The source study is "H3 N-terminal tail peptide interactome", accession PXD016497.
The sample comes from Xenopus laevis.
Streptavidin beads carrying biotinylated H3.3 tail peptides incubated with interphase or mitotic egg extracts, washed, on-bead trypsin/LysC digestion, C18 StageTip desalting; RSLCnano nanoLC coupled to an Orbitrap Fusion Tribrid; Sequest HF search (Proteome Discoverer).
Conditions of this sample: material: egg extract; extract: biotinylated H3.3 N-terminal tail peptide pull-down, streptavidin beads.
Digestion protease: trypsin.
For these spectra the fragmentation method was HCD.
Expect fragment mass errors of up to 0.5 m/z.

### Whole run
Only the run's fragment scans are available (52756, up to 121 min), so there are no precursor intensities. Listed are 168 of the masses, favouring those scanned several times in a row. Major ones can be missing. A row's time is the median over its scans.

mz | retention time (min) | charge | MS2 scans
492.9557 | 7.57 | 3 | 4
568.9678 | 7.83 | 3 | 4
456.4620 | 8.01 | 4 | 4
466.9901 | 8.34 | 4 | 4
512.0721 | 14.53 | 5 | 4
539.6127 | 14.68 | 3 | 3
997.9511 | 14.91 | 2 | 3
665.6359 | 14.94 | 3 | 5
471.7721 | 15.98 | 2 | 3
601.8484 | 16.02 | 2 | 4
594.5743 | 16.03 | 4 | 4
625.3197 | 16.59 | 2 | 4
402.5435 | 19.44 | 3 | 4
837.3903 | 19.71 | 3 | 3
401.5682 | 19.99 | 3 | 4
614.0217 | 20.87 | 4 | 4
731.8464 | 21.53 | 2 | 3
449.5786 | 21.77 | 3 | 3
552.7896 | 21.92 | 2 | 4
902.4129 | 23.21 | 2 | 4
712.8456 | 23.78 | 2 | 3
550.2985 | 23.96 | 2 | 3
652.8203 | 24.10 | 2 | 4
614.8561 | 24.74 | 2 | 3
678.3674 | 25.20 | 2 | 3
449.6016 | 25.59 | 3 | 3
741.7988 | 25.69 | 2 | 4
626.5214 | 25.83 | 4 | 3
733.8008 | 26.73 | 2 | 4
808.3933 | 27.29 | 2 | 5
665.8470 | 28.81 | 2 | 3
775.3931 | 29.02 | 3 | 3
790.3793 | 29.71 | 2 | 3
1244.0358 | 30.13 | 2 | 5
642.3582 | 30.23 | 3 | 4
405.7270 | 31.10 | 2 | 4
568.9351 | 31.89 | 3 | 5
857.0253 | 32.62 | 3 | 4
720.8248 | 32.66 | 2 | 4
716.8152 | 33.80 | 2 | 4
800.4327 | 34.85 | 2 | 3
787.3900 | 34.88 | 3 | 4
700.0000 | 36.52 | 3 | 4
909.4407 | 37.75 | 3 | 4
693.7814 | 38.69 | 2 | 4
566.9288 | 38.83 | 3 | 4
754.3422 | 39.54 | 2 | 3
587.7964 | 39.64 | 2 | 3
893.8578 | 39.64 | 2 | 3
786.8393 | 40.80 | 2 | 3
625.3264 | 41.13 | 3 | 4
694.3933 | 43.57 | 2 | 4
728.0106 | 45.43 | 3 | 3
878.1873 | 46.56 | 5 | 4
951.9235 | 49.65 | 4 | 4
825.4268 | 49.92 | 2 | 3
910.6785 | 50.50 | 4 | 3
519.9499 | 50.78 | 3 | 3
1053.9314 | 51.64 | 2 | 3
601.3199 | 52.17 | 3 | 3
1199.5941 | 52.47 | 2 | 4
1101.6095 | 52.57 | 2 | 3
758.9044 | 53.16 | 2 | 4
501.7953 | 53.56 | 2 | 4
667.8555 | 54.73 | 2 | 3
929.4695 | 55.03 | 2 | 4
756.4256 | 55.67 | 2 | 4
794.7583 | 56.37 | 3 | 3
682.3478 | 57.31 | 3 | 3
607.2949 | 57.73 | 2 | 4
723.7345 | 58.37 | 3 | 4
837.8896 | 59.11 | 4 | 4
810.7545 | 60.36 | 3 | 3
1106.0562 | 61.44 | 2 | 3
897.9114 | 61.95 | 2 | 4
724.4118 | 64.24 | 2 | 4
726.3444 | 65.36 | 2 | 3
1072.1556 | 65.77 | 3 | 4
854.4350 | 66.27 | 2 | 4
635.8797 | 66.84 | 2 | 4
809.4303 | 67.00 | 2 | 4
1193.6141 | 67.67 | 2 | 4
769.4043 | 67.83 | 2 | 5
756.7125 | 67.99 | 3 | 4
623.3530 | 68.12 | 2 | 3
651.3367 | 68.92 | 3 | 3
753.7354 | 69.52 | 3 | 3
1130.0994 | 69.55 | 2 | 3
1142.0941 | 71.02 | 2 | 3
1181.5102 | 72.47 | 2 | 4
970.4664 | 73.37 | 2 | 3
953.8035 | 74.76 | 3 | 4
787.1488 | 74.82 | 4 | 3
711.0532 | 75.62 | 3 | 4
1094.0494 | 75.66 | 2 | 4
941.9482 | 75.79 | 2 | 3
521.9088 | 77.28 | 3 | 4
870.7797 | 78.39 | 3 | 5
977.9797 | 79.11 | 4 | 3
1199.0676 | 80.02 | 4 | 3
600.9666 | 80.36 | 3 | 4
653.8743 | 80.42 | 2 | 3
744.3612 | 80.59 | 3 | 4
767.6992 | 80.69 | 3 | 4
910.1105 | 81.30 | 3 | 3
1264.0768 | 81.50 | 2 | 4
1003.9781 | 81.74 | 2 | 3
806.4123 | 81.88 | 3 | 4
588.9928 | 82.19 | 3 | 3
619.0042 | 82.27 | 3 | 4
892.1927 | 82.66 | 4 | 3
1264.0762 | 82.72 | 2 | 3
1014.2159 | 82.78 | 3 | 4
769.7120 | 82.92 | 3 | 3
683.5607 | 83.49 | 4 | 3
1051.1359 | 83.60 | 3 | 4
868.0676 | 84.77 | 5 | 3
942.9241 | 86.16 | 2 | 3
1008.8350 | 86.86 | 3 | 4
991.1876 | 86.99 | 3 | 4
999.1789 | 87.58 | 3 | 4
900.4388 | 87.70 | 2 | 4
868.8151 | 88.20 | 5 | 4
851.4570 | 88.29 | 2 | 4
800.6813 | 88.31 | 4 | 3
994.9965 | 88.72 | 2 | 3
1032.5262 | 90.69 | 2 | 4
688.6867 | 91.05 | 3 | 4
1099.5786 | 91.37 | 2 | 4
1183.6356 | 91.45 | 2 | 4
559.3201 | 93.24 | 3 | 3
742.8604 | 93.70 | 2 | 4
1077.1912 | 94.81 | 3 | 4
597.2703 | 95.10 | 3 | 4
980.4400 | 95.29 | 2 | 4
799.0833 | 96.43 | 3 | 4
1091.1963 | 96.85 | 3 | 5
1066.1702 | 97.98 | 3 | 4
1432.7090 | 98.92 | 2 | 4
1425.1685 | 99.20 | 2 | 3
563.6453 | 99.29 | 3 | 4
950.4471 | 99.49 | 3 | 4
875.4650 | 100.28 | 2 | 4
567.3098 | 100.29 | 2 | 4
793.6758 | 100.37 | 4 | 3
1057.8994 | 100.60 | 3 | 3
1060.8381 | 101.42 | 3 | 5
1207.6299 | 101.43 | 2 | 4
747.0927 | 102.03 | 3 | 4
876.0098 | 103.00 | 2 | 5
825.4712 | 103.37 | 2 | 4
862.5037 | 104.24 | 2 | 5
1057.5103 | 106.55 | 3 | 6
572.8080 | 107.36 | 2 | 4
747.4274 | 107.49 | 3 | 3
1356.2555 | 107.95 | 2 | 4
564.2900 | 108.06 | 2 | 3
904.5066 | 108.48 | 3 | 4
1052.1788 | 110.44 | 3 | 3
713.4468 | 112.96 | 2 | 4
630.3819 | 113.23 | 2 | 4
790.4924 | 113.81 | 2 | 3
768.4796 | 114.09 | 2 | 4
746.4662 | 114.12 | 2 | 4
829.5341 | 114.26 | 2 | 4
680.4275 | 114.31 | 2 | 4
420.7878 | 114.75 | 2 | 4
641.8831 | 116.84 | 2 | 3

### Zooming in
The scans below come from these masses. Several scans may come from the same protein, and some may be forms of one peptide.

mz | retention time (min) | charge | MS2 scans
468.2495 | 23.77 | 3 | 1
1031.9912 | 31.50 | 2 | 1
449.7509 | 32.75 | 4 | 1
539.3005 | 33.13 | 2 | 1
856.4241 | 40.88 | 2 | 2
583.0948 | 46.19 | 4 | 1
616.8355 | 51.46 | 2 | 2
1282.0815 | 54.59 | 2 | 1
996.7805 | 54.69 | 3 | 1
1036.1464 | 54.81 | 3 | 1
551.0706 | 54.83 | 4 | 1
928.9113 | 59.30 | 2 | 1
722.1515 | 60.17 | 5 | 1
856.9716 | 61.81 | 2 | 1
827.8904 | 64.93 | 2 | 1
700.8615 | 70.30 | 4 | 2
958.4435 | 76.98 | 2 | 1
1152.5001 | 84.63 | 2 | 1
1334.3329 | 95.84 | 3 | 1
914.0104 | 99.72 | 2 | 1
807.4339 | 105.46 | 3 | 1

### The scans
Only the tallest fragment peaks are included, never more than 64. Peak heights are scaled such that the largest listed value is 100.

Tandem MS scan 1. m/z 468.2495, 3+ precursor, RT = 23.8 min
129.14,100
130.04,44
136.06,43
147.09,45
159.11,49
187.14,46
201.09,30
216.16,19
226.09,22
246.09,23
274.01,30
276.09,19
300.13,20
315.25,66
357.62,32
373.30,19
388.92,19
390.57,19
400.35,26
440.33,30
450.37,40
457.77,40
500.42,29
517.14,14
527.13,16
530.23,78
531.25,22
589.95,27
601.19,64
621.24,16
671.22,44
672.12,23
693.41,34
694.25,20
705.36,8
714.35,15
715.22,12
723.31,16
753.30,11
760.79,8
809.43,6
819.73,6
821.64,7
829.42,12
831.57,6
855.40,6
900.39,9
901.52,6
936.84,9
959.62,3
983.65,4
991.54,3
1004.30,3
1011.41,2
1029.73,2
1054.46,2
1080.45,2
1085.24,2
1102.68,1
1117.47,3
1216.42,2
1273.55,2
First choice: QTSWADIASKPAK
ID confidence: firm
Peak assignments: 129.14 -> y1-H2O | 147.09 -> y1 | 159.11 -> imm W | 201.09 -> y2-NH3 or y6+++ | 300.13 -> b3-NH3 | 315.25 -> y3 | 357.62 -> y7++ | 450.37 -> y9++ | 530.23 -> y5 | 531.25 -> y5 isotope | 601.19 -> y6 | 714.35 -> y7 | 829.42 -> y8 | 855.40 -> b8-H2O | 900.39 -> y9 | 901.52 -> y9 isotope

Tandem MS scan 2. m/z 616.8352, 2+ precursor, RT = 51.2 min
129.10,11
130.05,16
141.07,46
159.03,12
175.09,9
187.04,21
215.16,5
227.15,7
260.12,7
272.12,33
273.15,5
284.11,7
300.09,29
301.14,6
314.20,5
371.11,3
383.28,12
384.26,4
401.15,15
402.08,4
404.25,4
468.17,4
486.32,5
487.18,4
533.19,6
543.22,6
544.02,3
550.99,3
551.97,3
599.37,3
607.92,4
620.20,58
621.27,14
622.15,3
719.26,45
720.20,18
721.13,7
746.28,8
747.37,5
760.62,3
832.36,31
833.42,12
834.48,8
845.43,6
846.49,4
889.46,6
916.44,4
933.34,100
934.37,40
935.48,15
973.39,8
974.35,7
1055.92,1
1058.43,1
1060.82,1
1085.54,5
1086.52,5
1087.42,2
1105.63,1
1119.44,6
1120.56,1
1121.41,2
First choice: LWTLVSEQTR
ID confidence: firm
Peak assignments: 159.03 -> imm W | 175.09 -> y1 | 272.12 -> a2 | 300.09 -> b2 | 401.15 -> b3 | 402.08 -> b3 isotope | 404.25 -> y3 | 486.32 -> a4 | 533.19 -> y4 | 607.92 -> parent-H2O++ | 620.20 -> y5 | 621.27 -> y5 isotope | 719.26 -> y6 | 720.20 -> y6 isotope | 832.36 -> y7 | 833.42 -> y7 isotope | 916.44 -> y8-NH3 | 933.34 -> y8 | 934.37 -> y8 isotope | 1058.43 -> b9 | 1119.44 -> y9 | 1120.56 -> y9 isotope

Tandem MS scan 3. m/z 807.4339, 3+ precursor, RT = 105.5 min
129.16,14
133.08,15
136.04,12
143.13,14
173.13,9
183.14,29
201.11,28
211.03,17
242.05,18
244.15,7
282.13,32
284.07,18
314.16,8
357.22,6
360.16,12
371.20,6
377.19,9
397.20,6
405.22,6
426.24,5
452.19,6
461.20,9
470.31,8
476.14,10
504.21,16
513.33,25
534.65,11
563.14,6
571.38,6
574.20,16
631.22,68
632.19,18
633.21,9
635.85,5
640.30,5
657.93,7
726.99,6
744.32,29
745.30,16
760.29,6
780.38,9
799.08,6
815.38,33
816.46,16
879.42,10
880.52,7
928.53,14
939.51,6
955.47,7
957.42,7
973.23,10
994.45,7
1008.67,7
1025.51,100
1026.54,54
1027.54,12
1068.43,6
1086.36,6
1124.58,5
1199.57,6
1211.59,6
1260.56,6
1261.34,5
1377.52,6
First choice: GIAYVEFVDQSSVPLAIGLTGQR
ID confidence: firm
Peak assignments: 136.04 -> imm Y | 242.05 -> b3 | 360.16 -> y3 | 377.19 -> a4 | 405.22 -> b4 | 461.20 -> y4 | 504.21 -> b5 | 513.33 -> y10++ | 574.20 -> y5 | 631.22 -> y6 | 632.19 -> y6 isotope | 744.32 -> y7 | 745.30 -> y7 isotope | 780.38 -> b7 | 815.38 -> y8 | 816.46 -> y8 isotope | 879.42 -> b8 | 928.53 -> y9 | 994.45 -> b9 | 1008.67 -> y19++ | 1025.51 -> y10 | 1026.54 -> y10 isotope | 1124.58 -> y11 | 1211.59 -> y12 | 1377.52 -> b13-H2O

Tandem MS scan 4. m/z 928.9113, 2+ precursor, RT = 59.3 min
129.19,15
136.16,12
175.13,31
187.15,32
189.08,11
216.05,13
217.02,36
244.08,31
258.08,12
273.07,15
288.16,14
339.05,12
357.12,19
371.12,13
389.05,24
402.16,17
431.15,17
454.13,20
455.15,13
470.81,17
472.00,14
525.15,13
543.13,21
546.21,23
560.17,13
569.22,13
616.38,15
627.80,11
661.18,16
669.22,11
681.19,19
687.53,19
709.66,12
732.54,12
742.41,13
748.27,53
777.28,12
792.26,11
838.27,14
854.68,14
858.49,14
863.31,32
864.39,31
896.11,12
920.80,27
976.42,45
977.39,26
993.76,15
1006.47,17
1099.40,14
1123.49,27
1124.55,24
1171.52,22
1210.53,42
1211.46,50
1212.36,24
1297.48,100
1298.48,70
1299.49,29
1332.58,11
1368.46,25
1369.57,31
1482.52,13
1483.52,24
First choice: TDASNASSFLDSDELER
ID confidence: firm
Peak assignments: 175.13 -> y1 | 189.08 -> a2 | 217.02 -> b2 | 288.16 -> b3 | 357.12 -> b4-H2O | 543.13 -> b6-NH3 | 546.21 -> y4 | 560.17 -> b6 | 661.18 -> y5 | 748.27 -> y6 | 863.31 -> y7 | 976.42 -> y8 | 1123.49 -> y9 | 1124.55 -> y9 isotope | 1210.53 -> y10 | 1297.48 -> y11 | 1298.48 -> y11 isotope | 1368.46 -> y12 | 1482.52 -> y13

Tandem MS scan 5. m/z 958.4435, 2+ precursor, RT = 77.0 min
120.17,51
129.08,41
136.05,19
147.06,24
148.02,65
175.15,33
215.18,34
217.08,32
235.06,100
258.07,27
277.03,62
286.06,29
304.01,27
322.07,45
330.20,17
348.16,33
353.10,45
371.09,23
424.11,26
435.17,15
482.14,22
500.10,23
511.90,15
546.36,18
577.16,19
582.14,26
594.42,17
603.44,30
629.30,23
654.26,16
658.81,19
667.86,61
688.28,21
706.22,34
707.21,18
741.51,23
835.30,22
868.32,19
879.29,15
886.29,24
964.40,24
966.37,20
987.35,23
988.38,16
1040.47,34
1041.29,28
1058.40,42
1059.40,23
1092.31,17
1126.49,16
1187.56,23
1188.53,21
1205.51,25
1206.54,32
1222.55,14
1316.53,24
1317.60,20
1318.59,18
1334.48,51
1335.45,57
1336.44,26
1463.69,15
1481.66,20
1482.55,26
First choice: ELQEEKETAFEFLSSE
ID confidence: firm
Peak assignments: 120.17 -> imm F | 148.02 -> y1 | 215.18 -> a2 | 217.08 -> y2-H2O | 235.06 -> y2 | 304.01 -> y3-H2O | 322.07 -> y3 | 353.10 -> b3-H2O | 371.09 -> b3 | 435.17 -> y4 | 482.14 -> b4-H2O | 500.10 -> b4 | 582.14 -> y5 | 603.44 -> b10++ | 629.30 -> b5 | 667.86 -> b11++ | 741.51 -> b12++ | 868.32 -> b7-H2O | 886.29 -> b7 | 987.35 -> b8 | 988.38 -> b8 isotope | 1040.47 -> b9-H2O | 1041.29 -> b9-H2O isotope | 1058.40 -> b9 | 1059.40 -> b9 isotope | 1187.56 -> b10-H2O | 1205.51 -> b10 | 1316.53 -> b11-H2O | 1317.60 -> b11-H2O isotope | 1334.48 -> b11 | 1463.69 -> b12-H2O | 1481.66 -> b12

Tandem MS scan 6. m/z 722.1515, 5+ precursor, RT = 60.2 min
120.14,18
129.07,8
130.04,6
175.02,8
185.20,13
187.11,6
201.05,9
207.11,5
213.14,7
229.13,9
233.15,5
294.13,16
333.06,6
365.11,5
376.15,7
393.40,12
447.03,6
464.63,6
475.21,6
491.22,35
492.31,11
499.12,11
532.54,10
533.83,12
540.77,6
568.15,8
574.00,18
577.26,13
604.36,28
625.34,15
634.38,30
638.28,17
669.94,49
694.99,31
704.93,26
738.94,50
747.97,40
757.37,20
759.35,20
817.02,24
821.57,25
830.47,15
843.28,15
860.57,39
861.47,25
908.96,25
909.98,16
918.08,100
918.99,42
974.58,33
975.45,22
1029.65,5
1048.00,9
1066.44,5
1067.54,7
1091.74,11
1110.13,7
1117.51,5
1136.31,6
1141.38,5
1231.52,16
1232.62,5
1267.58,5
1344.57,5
First choice: VGHVTERTDASNASSFLDSDELERTGIDLGTTGR
ID confidence: firm
Peak assignments: 120.14 -> imm F | 129.07 -> a2 | 175.02 -> y1 | 294.13 -> b3 | 333.06 -> y3 | 393.40 -> b4 | 491.22 -> y5 | 492.31 -> y5 isotope | 533.83 -> b10++ | 574.00 -> y11++ | 577.26 -> b11++ | 604.36 -> y6 | 634.38 -> b12++ | 638.28 -> y12++ | 669.94 -> b13++ | 694.99 -> y13++ | 759.35 -> y14++ | 817.02 -> y15++ | 830.47 -> b16++ | 860.57 -> y16++ | 908.96 -> y17-H2O++ | 918.08 -> y17++ | 974.58 -> y18++ | 1048.00 -> y19++ | 1066.44 -> b10 | 1091.74 -> y20++ | 1110.13 -> b21++ | 1231.52 -> b23++ | 1267.58 -> b12

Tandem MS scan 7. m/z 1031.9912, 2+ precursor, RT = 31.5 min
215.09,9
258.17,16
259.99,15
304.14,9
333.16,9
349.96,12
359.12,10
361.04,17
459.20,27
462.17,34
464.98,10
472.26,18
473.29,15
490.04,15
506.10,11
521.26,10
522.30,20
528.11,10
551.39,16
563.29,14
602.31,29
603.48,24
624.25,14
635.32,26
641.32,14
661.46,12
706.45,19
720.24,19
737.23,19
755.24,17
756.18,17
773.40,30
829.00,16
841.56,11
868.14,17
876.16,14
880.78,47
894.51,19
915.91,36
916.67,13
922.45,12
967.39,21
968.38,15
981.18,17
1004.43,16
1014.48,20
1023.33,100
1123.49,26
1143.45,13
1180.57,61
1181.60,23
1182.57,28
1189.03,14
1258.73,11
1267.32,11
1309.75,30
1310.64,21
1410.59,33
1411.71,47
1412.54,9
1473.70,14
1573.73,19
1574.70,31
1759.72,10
First choice: MTAGEYTEGPPRPLSAEEK
ID confidence: firm
Peak assignments: 215.09 -> b2-H2O | 258.17 -> y2-H2O | 304.14 -> b3 | 333.16 -> a4 | 361.04 -> b4 | 459.20 -> y4-NH3 | 462.17 -> a5 | 472.26 -> b5-H2O | 490.04 -> b5 | 563.29 -> y5 | 635.32 -> b6-H2O | 755.24 -> y7-H2O | 773.40 -> y7 | 880.78 -> y16++ | 894.51 -> b17++ | 915.91 -> y17++ | 922.45 -> b9-H2O | 1023.33 -> parent-H2O++ | 1123.49 -> y10 | 1180.57 -> y11 | 1181.60 -> y11 isotope | 1309.75 -> y12 | 1310.64 -> y12 isotope | 1410.59 -> y13 | 1573.73 -> y14 | 1759.72 -> y16

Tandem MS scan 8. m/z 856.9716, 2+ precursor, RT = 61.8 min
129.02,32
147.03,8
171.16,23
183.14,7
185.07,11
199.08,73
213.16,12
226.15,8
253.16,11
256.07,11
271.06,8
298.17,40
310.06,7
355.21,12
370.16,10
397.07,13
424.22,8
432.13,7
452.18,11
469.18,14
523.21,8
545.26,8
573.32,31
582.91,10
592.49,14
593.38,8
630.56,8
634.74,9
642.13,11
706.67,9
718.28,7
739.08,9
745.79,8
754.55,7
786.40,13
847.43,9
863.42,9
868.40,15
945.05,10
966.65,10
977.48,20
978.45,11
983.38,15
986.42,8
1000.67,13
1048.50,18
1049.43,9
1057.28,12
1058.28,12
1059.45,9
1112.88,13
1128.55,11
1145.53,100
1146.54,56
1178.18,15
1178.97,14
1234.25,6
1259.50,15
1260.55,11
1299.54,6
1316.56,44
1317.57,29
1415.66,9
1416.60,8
First choice: VVVVGNPANTNCLTALK
ID confidence: firm
Peak assignments: 129.02 -> y1-H2O | 147.03 -> y1 | 171.16 -> a2 | 199.08 -> b2 | 298.17 -> b3 | 432.13 -> y4 | 545.26 -> y5 | 573.32 -> y11++ | 630.56 -> y12++ | 718.28 -> b8-H2O | 863.42 -> y8 | 977.48 -> y9 | 978.45 -> y9 isotope | 1048.50 -> y10 | 1049.43 -> y10 isotope | 1128.55 -> y11-NH3 | 1145.53 -> y11 | 1146.54 -> y11 isotope | 1259.50 -> y12 | 1260.55 -> y12 isotope | 1299.54 -> y13-NH3 | 1316.56 -> y13 | 1317.57 -> y13 isotope | 1415.66 -> y14 | 1416.60 -> y14 isotope

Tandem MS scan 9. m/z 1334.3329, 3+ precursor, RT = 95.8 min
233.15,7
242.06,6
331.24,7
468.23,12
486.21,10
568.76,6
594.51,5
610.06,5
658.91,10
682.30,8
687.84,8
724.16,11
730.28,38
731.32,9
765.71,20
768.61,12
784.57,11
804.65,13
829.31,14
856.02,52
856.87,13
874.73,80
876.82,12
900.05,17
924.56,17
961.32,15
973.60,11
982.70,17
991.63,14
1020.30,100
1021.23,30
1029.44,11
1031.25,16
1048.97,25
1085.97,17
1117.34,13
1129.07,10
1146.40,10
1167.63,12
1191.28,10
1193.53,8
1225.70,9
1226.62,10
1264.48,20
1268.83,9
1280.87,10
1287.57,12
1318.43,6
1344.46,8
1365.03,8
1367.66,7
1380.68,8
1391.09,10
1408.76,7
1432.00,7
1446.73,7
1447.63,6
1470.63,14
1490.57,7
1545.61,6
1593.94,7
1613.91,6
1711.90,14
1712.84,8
First choice: FIPREEGPYEVEVTYDGVPIPGSPFPVEAVPSTNPSK
ID confidence: good
Peak assignments: 233.15 -> a2 | 331.24 -> y3 | 486.21 -> a4 | 610.06 -> b10++ | 724.16 -> b12++ | 730.28 -> y7 | 731.32 -> y7 isotope | 829.31 -> y8 or b7 | 856.02 -> y17++ | 961.32 -> y19++ | 991.63 -> b17++ | 1029.44 -> y10 | 1146.40 -> b20++ | 1225.70 -> y12 | 1446.73 -> b12 | 1447.63 -> b12 isotope | 1545.61 -> b13 | 1613.91 -> y16

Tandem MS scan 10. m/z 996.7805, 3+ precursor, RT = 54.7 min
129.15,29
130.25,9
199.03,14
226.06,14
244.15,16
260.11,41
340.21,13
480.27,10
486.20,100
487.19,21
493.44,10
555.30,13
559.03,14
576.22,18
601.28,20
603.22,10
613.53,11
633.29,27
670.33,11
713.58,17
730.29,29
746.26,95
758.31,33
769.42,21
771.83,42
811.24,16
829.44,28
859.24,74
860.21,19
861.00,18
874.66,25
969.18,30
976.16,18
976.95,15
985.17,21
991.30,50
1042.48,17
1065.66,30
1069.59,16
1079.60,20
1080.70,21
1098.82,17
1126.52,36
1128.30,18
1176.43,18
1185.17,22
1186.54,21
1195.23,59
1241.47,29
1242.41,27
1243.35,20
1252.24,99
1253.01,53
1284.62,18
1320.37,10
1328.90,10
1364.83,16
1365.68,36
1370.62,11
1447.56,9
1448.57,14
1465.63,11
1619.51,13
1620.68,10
First choice: (+42.01)-SERVSEEPGLDKGDGAEECELDDPELK
ID confidence: firm
Peak assignments: 260.11 -> y2 | 486.20 -> y4 | 487.19 -> y4 isotope | 601.28 -> y5 | 730.29 -> b6 | 758.31 -> b21+++ | 771.83 -> b14++ | 829.44 -> y7 | 859.24 -> b7 | 860.21 -> b7 isotope | 874.66 -> y16++ | 1065.66 -> y20++ | 1080.70 -> b20++ | 1126.52 -> b10 | 1241.47 -> b11 | 1242.41 -> b11 isotope | 1252.24 -> b23++ | 1365.68 -> y25++ | 1447.56 -> y13 | 1619.51 -> y15 | 1620.68 -> y15 isotope

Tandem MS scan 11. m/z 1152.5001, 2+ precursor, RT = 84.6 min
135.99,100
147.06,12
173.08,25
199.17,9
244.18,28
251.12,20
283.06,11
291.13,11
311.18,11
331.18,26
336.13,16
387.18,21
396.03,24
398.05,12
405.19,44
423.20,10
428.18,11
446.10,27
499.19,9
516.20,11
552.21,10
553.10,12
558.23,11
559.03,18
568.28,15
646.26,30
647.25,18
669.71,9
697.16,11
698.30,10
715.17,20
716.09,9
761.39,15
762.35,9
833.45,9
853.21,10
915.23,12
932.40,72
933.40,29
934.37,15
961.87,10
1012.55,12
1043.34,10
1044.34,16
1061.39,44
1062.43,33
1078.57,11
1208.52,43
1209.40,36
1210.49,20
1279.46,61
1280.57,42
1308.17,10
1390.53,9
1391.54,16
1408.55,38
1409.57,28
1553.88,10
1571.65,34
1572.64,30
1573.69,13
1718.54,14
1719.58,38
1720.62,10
First choice: TAYSYFYEAFEGNDSIDSPK
ID confidence: firm
Peak assignments: 135.99 -> imm Y | 147.06 -> y1 | 173.08 -> b2 | 244.18 -> y2 | 331.18 -> y3 | 336.13 -> b3 | 405.19 -> b4-H2O | 423.20 -> b4 | 428.18 -> y4-H2O | 446.10 -> y4 | 558.23 -> a5 | 568.28 -> b5-H2O | 646.26 -> y6 | 761.39 -> y7 | 762.35 -> y7 isotope | 932.40 -> y9 | 933.40 -> y9 isotope | 1043.34 -> y10-H2O | 1044.34 -> y10-NH3 | 1061.39 -> y10 | 1062.43 -> y10 isotope | 1078.57 -> b9-H2O | 1208.52 -> y11 | 1209.40 -> y11 isotope | 1279.46 -> y12 | 1280.57 -> y12 isotope | 1390.53 -> y13-H2O | 1391.54 -> y13-NH3 | 1408.55 -> y13 | 1409.57 -> y13 isotope | 1571.65 -> y14 | 1572.64 -> y14 isotope

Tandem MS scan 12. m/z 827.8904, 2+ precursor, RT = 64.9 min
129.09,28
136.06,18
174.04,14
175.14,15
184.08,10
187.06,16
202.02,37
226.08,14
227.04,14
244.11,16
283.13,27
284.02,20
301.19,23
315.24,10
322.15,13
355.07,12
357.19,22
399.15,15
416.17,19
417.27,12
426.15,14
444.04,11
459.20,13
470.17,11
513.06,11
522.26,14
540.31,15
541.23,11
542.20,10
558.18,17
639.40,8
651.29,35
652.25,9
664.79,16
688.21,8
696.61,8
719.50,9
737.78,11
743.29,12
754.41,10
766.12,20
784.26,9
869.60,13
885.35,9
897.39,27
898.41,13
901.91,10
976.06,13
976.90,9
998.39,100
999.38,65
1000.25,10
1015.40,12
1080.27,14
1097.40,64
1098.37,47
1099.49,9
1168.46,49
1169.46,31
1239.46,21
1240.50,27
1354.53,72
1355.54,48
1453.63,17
First choice: NSVDAAVTMDETVFR
ID confidence: firm
Peak assignments: 174.04 -> a2 | 175.14 -> y1 | 184.08 -> b2-H2O | 202.02 -> b2 | 283.13 -> b3-H2O | 301.19 -> b3 | 322.15 -> y2 | 399.15 -> b4-NH3 | 416.17 -> b4 | 459.20 -> a5 | 470.17 -> b5-NH3 | 522.26 -> y4 | 540.31 -> y9-H2O++ or b6-H2O | 558.18 -> b6 | 651.29 -> y5 | 652.25 -> y5 isotope | 897.39 -> y7 | 898.41 -> y7 isotope | 998.39 -> y8 | 999.38 -> y8 isotope | 1097.40 -> y9 | 1098.37 -> y9 isotope | 1168.46 -> y10 | 1169.46 -> y10 isotope | 1239.46 -> y11 | 1354.53 -> y12 | 1355.54 -> y12 isotope | 1453.63 -> y13

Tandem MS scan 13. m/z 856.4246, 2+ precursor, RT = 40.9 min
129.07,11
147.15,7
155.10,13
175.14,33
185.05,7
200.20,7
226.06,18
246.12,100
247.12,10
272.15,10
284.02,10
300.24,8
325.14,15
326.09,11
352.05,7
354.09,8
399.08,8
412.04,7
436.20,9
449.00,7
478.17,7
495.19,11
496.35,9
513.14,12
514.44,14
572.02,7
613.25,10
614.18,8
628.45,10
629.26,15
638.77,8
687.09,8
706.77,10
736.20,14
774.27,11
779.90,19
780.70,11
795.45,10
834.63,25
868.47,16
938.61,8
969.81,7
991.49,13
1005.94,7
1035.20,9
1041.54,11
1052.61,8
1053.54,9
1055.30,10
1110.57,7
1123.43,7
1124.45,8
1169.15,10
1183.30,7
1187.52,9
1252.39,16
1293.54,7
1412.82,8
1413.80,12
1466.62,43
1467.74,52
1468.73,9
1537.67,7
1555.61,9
First choice: GVFREATTEFNVDAR
ID confidence: firm
Peak assignments: 129.07 -> a2 | 175.14 -> y1 | 246.12 -> y2 | 572.02 -> b5-NH3 | 991.49 -> b9 | 1052.61 -> y9 | 1110.57 -> a10 | 1123.43 -> y10 | 1252.39 -> y11 or b11 | 1466.62 -> b13 | 1555.61 -> y13

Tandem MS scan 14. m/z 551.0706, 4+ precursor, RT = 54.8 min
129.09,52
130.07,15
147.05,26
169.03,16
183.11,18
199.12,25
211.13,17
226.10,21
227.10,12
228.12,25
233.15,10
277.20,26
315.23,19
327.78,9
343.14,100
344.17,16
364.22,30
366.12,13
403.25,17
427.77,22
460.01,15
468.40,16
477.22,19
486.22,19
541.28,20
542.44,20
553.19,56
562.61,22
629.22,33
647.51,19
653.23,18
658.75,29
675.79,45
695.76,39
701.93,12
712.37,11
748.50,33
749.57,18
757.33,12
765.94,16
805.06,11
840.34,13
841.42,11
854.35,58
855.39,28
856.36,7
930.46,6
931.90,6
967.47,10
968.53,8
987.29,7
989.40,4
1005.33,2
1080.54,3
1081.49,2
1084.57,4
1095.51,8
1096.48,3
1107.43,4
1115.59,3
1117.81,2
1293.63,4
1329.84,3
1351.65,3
First choice: VQIDHISSLIKLPKPEVER
ID confidence: firm
Peak assignments: 211.13 -> b2-NH3 | 228.12 -> b2 | 315.23 -> y5++ | 366.12 -> y9+++ | 403.25 -> y3 | 427.77 -> y7++ | 629.22 -> y5 | 658.75 -> y17+++ | 748.50 -> y13++ | 757.33 -> y6 | 805.06 -> y14++ | 854.35 -> y7 | 855.39 -> y7 isotope | 967.47 -> y8 | 1095.51 -> y9 | 1096.48 -> y9 isotope | 1329.84 -> b12-H2O

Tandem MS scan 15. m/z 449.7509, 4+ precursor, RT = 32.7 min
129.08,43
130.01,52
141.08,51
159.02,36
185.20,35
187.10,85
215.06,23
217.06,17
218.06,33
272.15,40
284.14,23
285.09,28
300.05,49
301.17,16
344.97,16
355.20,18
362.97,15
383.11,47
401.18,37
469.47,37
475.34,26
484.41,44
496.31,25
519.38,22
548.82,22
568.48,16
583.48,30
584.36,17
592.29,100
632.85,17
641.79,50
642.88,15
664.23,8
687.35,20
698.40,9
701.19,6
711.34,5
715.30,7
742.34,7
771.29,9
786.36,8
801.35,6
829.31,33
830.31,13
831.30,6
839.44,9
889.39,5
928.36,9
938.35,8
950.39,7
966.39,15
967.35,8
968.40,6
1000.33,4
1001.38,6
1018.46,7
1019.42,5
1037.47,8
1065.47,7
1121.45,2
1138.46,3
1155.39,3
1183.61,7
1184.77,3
Against scan 2, the neutral mass is about 563.32 Da heavier. The peaks in common include scan 2's b2 and b3. Moved by the same mass: that scan's y5 to 1183.61 (y10 here).
First choice: LWTLVSEQTRLNHAK
ID confidence: firm
Peak assignments: 129.08 -> y1-H2O | 130.01 -> y1-NH3 | 159.02 -> imm W | 218.06 -> y2 | 272.15 -> a2 | 300.05 -> b2 | 355.20 -> y3 | 383.11 -> b3-H2O | 401.18 -> b3 | 475.34 -> y8-H2O++ | 484.41 -> y8++ | 496.31 -> b4-H2O | 548.82 -> y9++ | 592.29 -> y10++ | 632.85 -> y11-H2O++ | 641.79 -> y11++ | 664.23 -> b11++ | 698.40 -> y12++ | 829.31 -> b7 | 830.31 -> b7 isotope | 839.44 -> y7 | 950.39 -> y8-NH3 | 1183.61 -> y10 | 1184.77 -> y10 isotope

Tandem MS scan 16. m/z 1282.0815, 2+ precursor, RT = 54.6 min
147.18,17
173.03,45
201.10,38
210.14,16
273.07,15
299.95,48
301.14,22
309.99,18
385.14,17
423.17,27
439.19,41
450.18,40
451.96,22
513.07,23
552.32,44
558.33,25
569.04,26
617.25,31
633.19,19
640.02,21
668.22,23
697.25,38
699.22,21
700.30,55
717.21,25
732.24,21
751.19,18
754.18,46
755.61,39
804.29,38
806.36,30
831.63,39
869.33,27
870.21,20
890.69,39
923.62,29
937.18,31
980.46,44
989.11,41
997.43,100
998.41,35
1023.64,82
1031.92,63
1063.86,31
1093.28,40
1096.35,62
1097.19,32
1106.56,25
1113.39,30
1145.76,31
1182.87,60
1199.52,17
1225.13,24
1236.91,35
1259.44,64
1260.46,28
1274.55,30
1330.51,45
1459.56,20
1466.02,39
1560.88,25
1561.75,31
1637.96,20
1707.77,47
First choice: TVVSNPSGNFTEAYVQDNGDGTYK
ID confidence: firm
Peak assignments: 147.18 -> y1 | 173.03 -> a2 | 201.10 -> b2 | 299.95 -> b3 | 309.99 -> y2 | 640.02 -> y6 | 668.22 -> b7-NH3 | 754.18 -> y7 | 869.33 -> y8 | 997.43 -> y9 | 998.41 -> y9 isotope | 1031.92 -> y19++ | 1096.35 -> y10 | 1097.19 -> y10 isotope | 1259.44 -> y11 | 1260.46 -> y11 isotope | 1330.51 -> y12 | 1459.56 -> y13 | 1560.88 -> y14 | 1707.77 -> y15

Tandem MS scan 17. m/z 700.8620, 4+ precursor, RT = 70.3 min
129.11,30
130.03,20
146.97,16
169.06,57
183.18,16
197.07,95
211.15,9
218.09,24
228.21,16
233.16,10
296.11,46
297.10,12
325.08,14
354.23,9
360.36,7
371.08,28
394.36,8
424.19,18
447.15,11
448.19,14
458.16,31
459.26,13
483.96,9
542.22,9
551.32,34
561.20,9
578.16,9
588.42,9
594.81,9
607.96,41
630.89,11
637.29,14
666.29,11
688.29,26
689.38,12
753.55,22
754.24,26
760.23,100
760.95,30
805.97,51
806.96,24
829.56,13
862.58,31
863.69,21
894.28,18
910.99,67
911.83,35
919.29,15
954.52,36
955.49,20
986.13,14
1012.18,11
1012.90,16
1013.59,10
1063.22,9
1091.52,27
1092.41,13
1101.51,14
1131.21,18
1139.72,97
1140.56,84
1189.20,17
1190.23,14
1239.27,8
First choice: unidentified

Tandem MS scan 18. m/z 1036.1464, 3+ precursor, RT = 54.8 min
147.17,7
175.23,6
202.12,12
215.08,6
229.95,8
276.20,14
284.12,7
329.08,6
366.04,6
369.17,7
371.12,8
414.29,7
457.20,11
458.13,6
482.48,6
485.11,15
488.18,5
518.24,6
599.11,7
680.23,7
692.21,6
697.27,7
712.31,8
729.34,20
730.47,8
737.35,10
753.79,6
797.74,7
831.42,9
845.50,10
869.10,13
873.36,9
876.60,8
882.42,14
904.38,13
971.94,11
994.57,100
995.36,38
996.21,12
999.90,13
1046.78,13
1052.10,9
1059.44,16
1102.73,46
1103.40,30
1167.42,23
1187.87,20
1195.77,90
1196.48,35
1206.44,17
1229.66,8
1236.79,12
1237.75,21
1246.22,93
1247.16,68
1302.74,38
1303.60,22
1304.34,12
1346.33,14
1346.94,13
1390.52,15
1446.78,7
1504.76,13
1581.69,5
First choice: VDNSSLTGESEPQTRSPDFTNDNPLETR
ID confidence: firm
Peak assignments: 175.23 -> y1 | 215.08 -> b2 | 276.20 -> y2 | 329.08 -> b3 | 485.11 -> b5-H2O | 518.24 -> y4 | 599.11 -> b6-NH3 | 712.31 -> y6-NH3 | 729.34 -> y6 | 730.47 -> y6 isotope | 831.42 -> y14++ | 869.10 -> y23+++ | 873.36 -> y15-NH3++ or y15-H2O++ | 994.57 -> y17++ | 1059.44 -> y9 | 1102.73 -> y19++ | 1167.42 -> y20++ | 1195.77 -> y21++ | 1206.44 -> y10 | 1246.22 -> y22++ | 1302.74 -> y23++ | 1346.33 -> y24++ | 1446.78 -> y26++

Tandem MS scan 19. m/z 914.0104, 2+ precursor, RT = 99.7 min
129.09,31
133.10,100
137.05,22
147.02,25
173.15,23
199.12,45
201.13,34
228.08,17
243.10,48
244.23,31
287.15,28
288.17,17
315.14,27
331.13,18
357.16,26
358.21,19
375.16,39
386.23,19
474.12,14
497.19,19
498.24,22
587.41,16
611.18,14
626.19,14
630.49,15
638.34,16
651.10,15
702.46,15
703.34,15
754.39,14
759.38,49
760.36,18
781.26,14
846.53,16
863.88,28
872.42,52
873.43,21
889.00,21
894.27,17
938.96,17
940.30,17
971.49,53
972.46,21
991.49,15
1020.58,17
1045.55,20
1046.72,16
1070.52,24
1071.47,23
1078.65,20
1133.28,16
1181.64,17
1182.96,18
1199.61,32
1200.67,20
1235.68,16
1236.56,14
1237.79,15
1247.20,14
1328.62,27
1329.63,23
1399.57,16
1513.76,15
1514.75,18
First choice: LSINAEEVVLGDLVEVK
ID confidence: firm
Peak assignments: 129.09 -> y1-H2O | 147.02 -> y1 | 173.15 -> a2 | 201.13 -> b2 | 228.08 -> y2-H2O | 357.16 -> y3-H2O | 375.16 -> y3 | 474.12 -> y4 | 587.41 -> y5 | 611.18 -> b6-NH3 | 702.46 -> y6 | 759.38 -> y7 | 760.36 -> y7 isotope | 872.42 -> y8 | 873.43 -> y8 isotope | 971.49 -> y9 | 972.46 -> y9 isotope | 1070.52 -> y10 | 1181.64 -> y11-H2O | 1199.61 -> y11 | 1200.67 -> y11 isotope | 1328.62 -> y12 | 1329.63 -> y12 isotope | 1399.57 -> y13 | 1513.76 -> y14

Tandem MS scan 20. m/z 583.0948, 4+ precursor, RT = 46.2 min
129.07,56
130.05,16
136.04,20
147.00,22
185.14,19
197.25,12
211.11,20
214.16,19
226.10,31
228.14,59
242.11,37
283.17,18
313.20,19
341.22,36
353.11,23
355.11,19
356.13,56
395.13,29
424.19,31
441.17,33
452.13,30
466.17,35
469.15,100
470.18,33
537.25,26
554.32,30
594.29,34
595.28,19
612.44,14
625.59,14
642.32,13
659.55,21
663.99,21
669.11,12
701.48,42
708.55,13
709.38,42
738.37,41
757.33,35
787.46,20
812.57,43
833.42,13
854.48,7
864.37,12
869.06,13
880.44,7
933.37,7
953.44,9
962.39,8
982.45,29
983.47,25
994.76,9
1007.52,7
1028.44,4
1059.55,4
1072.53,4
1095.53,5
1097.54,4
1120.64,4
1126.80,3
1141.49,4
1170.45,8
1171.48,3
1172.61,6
Against scan 14, this peptide measures about 128.10 Da heavier. The peaks in common include scan 14's b2. Shifted by that mass, divided by the ion's charge: scan 14's y5 to 757.33 (y6 here), y7 to 982.45 (y8 here), y8 to 1095.53 (y9 here), y13++ to 812.57 (y14++ here), y14++ to 869.06 (y15++ here).
First choice: VQIDHISSLIKLPKPEVERK
ID confidence: firm
Peak assignments: 129.07 -> y1-H2O | 147.00 -> y1 | 211.11 -> b2-NH3 | 228.14 -> b2 | 313.20 -> a3 | 341.22 -> b3 | 441.17 -> b8++ | 612.44 -> y10++ | 625.59 -> y16+++ | 642.32 -> y5-H2O | 663.99 -> y17+++ | 669.11 -> y11++ | 701.48 -> y18+++ | 757.33 -> y6 | 787.46 -> b14++ | 812.57 -> y14++ | 869.06 -> y15++ | 880.44 -> b8 | 982.45 -> y8 | 1095.53 -> y9

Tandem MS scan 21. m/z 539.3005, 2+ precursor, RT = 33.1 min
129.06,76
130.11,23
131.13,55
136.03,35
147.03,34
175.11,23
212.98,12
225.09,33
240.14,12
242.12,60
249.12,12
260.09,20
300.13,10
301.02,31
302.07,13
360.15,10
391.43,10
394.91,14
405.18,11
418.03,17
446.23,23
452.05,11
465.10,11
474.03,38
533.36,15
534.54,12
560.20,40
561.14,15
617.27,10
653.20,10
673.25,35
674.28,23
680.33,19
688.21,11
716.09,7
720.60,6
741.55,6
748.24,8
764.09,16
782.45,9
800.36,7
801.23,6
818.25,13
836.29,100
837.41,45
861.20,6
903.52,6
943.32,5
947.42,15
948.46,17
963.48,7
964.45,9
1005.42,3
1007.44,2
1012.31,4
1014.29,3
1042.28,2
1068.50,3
First choice: LQYINGEIK
ID confidence: firm
Peak assignments: 129.06 -> y1-H2O | 136.03 -> imm Y | 147.03 -> y1 | 225.09 -> b2-NH3 | 242.12 -> b2 or y2-H2O | 260.09 -> y2 | 405.18 -> b3 | 446.23 -> y4 | 560.20 -> y5 | 561.14 -> y5 isotope | 673.25 -> y6 | 800.36 -> b7-H2O | 818.25 -> b7 | 836.29 -> y7 | 837.41 -> y7 isotope | 947.42 -> y8-NH3 | 964.45 -> y8

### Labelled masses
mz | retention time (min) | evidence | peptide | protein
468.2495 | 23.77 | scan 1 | QTSWADIASKPAK | ythdf2.L
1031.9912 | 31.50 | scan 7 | MTAGEYTEGPPRPLSAEEK | Pabpn1l-a
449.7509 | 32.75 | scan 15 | LWTLVSEQTRLNHAK | rpl27a
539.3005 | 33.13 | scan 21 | LQYINGEIK | Prefoldin subunit 6 (A0A974C443)
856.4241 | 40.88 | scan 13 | GVFREATTEFNVDAR | Filamin-A isoform X1 (A0A8J1LP05)
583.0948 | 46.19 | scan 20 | VQIDHISSLIKLPKPEVERK | PCI domain-containing protein (A0A974BSZ1)
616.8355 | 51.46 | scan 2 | LWTLVSEQTR | rpl27a
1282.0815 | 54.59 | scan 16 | TVVSNPSGNFTEAYVQDNGDGTYK | Filamin-A isoform X1 (A0A8J1LP05)
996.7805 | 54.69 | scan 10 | (+42.01)-SERVSEEPGLDKGDGAEECELDDPELK | Pabpn1l-a
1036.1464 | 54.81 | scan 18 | VDNSSLTGESEPQTRSPDFTNDNPLETR | a variant or close relative of atp1a1
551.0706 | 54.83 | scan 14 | VQIDHISSLIKLPKPEVER | PCI domain-containing protein (A0A974BSZ1)
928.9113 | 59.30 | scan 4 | TDASNASSFLDSDELER | rbm39.L
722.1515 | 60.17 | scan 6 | VGHVTERTDASNASSFLDSDELERTGIDLGTTGR | rbm39.L
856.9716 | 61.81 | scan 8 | VVVVGNPANTNCLTALK | mdh1.L
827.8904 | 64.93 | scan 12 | NSVDAAVTMDETVFR | Pabpn1l-a
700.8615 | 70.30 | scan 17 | unknown | -
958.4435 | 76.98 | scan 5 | ELQEEKETAFEFLSSE | mdh1.L
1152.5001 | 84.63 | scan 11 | TAYSYFYEAFEGNDSIDSPK | PCI domain-containing protein (A0A974BSZ1)
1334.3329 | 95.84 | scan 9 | FIPREEGPYEVEVTYDGVPIPGSPFPVEAVPSTNPSK | Filamin-A isoform X1 (A0A8J1LP05)
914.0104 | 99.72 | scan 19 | LSINAEEVVLGDLVEVK | atp1a1
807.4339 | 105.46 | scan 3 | GIAYVEFVDQSSVPLAIGLTGQR | a variant or close relative of rbm39.L

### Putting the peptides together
- Scans 2 and 15: 2 peptides of Large ribosomal subunit protein uL15 (rpl27a, P47830). These scans cover residues 78-92 of its 148 residues.
- Scans 3, 4 and 6: 3 peptides of RNA-binding protein 39 (rbm39.L, A0A8J0TUF5) or of its close relatives.
- Scans 5 and 8: 2 peptides of Malate dehydrogenase (mdh1.L, A0A8J0QHL7). These scans cover residues 126-142 and 319-334 of its 353 residues.
- Scans 7, 10 and 12: 3 peptides of Embryonic polyadenylate-binding protein 2-A (Pabpn1l-a, Q804A5). These scans cover residues 2-28, 69-87 and 145-159 of its 218 residues.
- Scans 9, 13 and 16: 3 peptides of Filamin-A isoform X1 (LOC108699999, A0A8J1LP05). These scans cover residues 1032-1068, 1268-1282 and 1294-1317 of its 2644 residues.
- Scans 11, 14 and 20: 3 peptides of PCI domain-containing protein (XELAEV_18046070mg, A0A974BSZ1). These scans cover residues 227-246 and 345-364 of its 422 residues.
- Scans 18 and 19: 2 peptides of Sodium/potassium-transporting ATPase subunit alpha-1 (atp1a1, Q92123) or of its close relatives.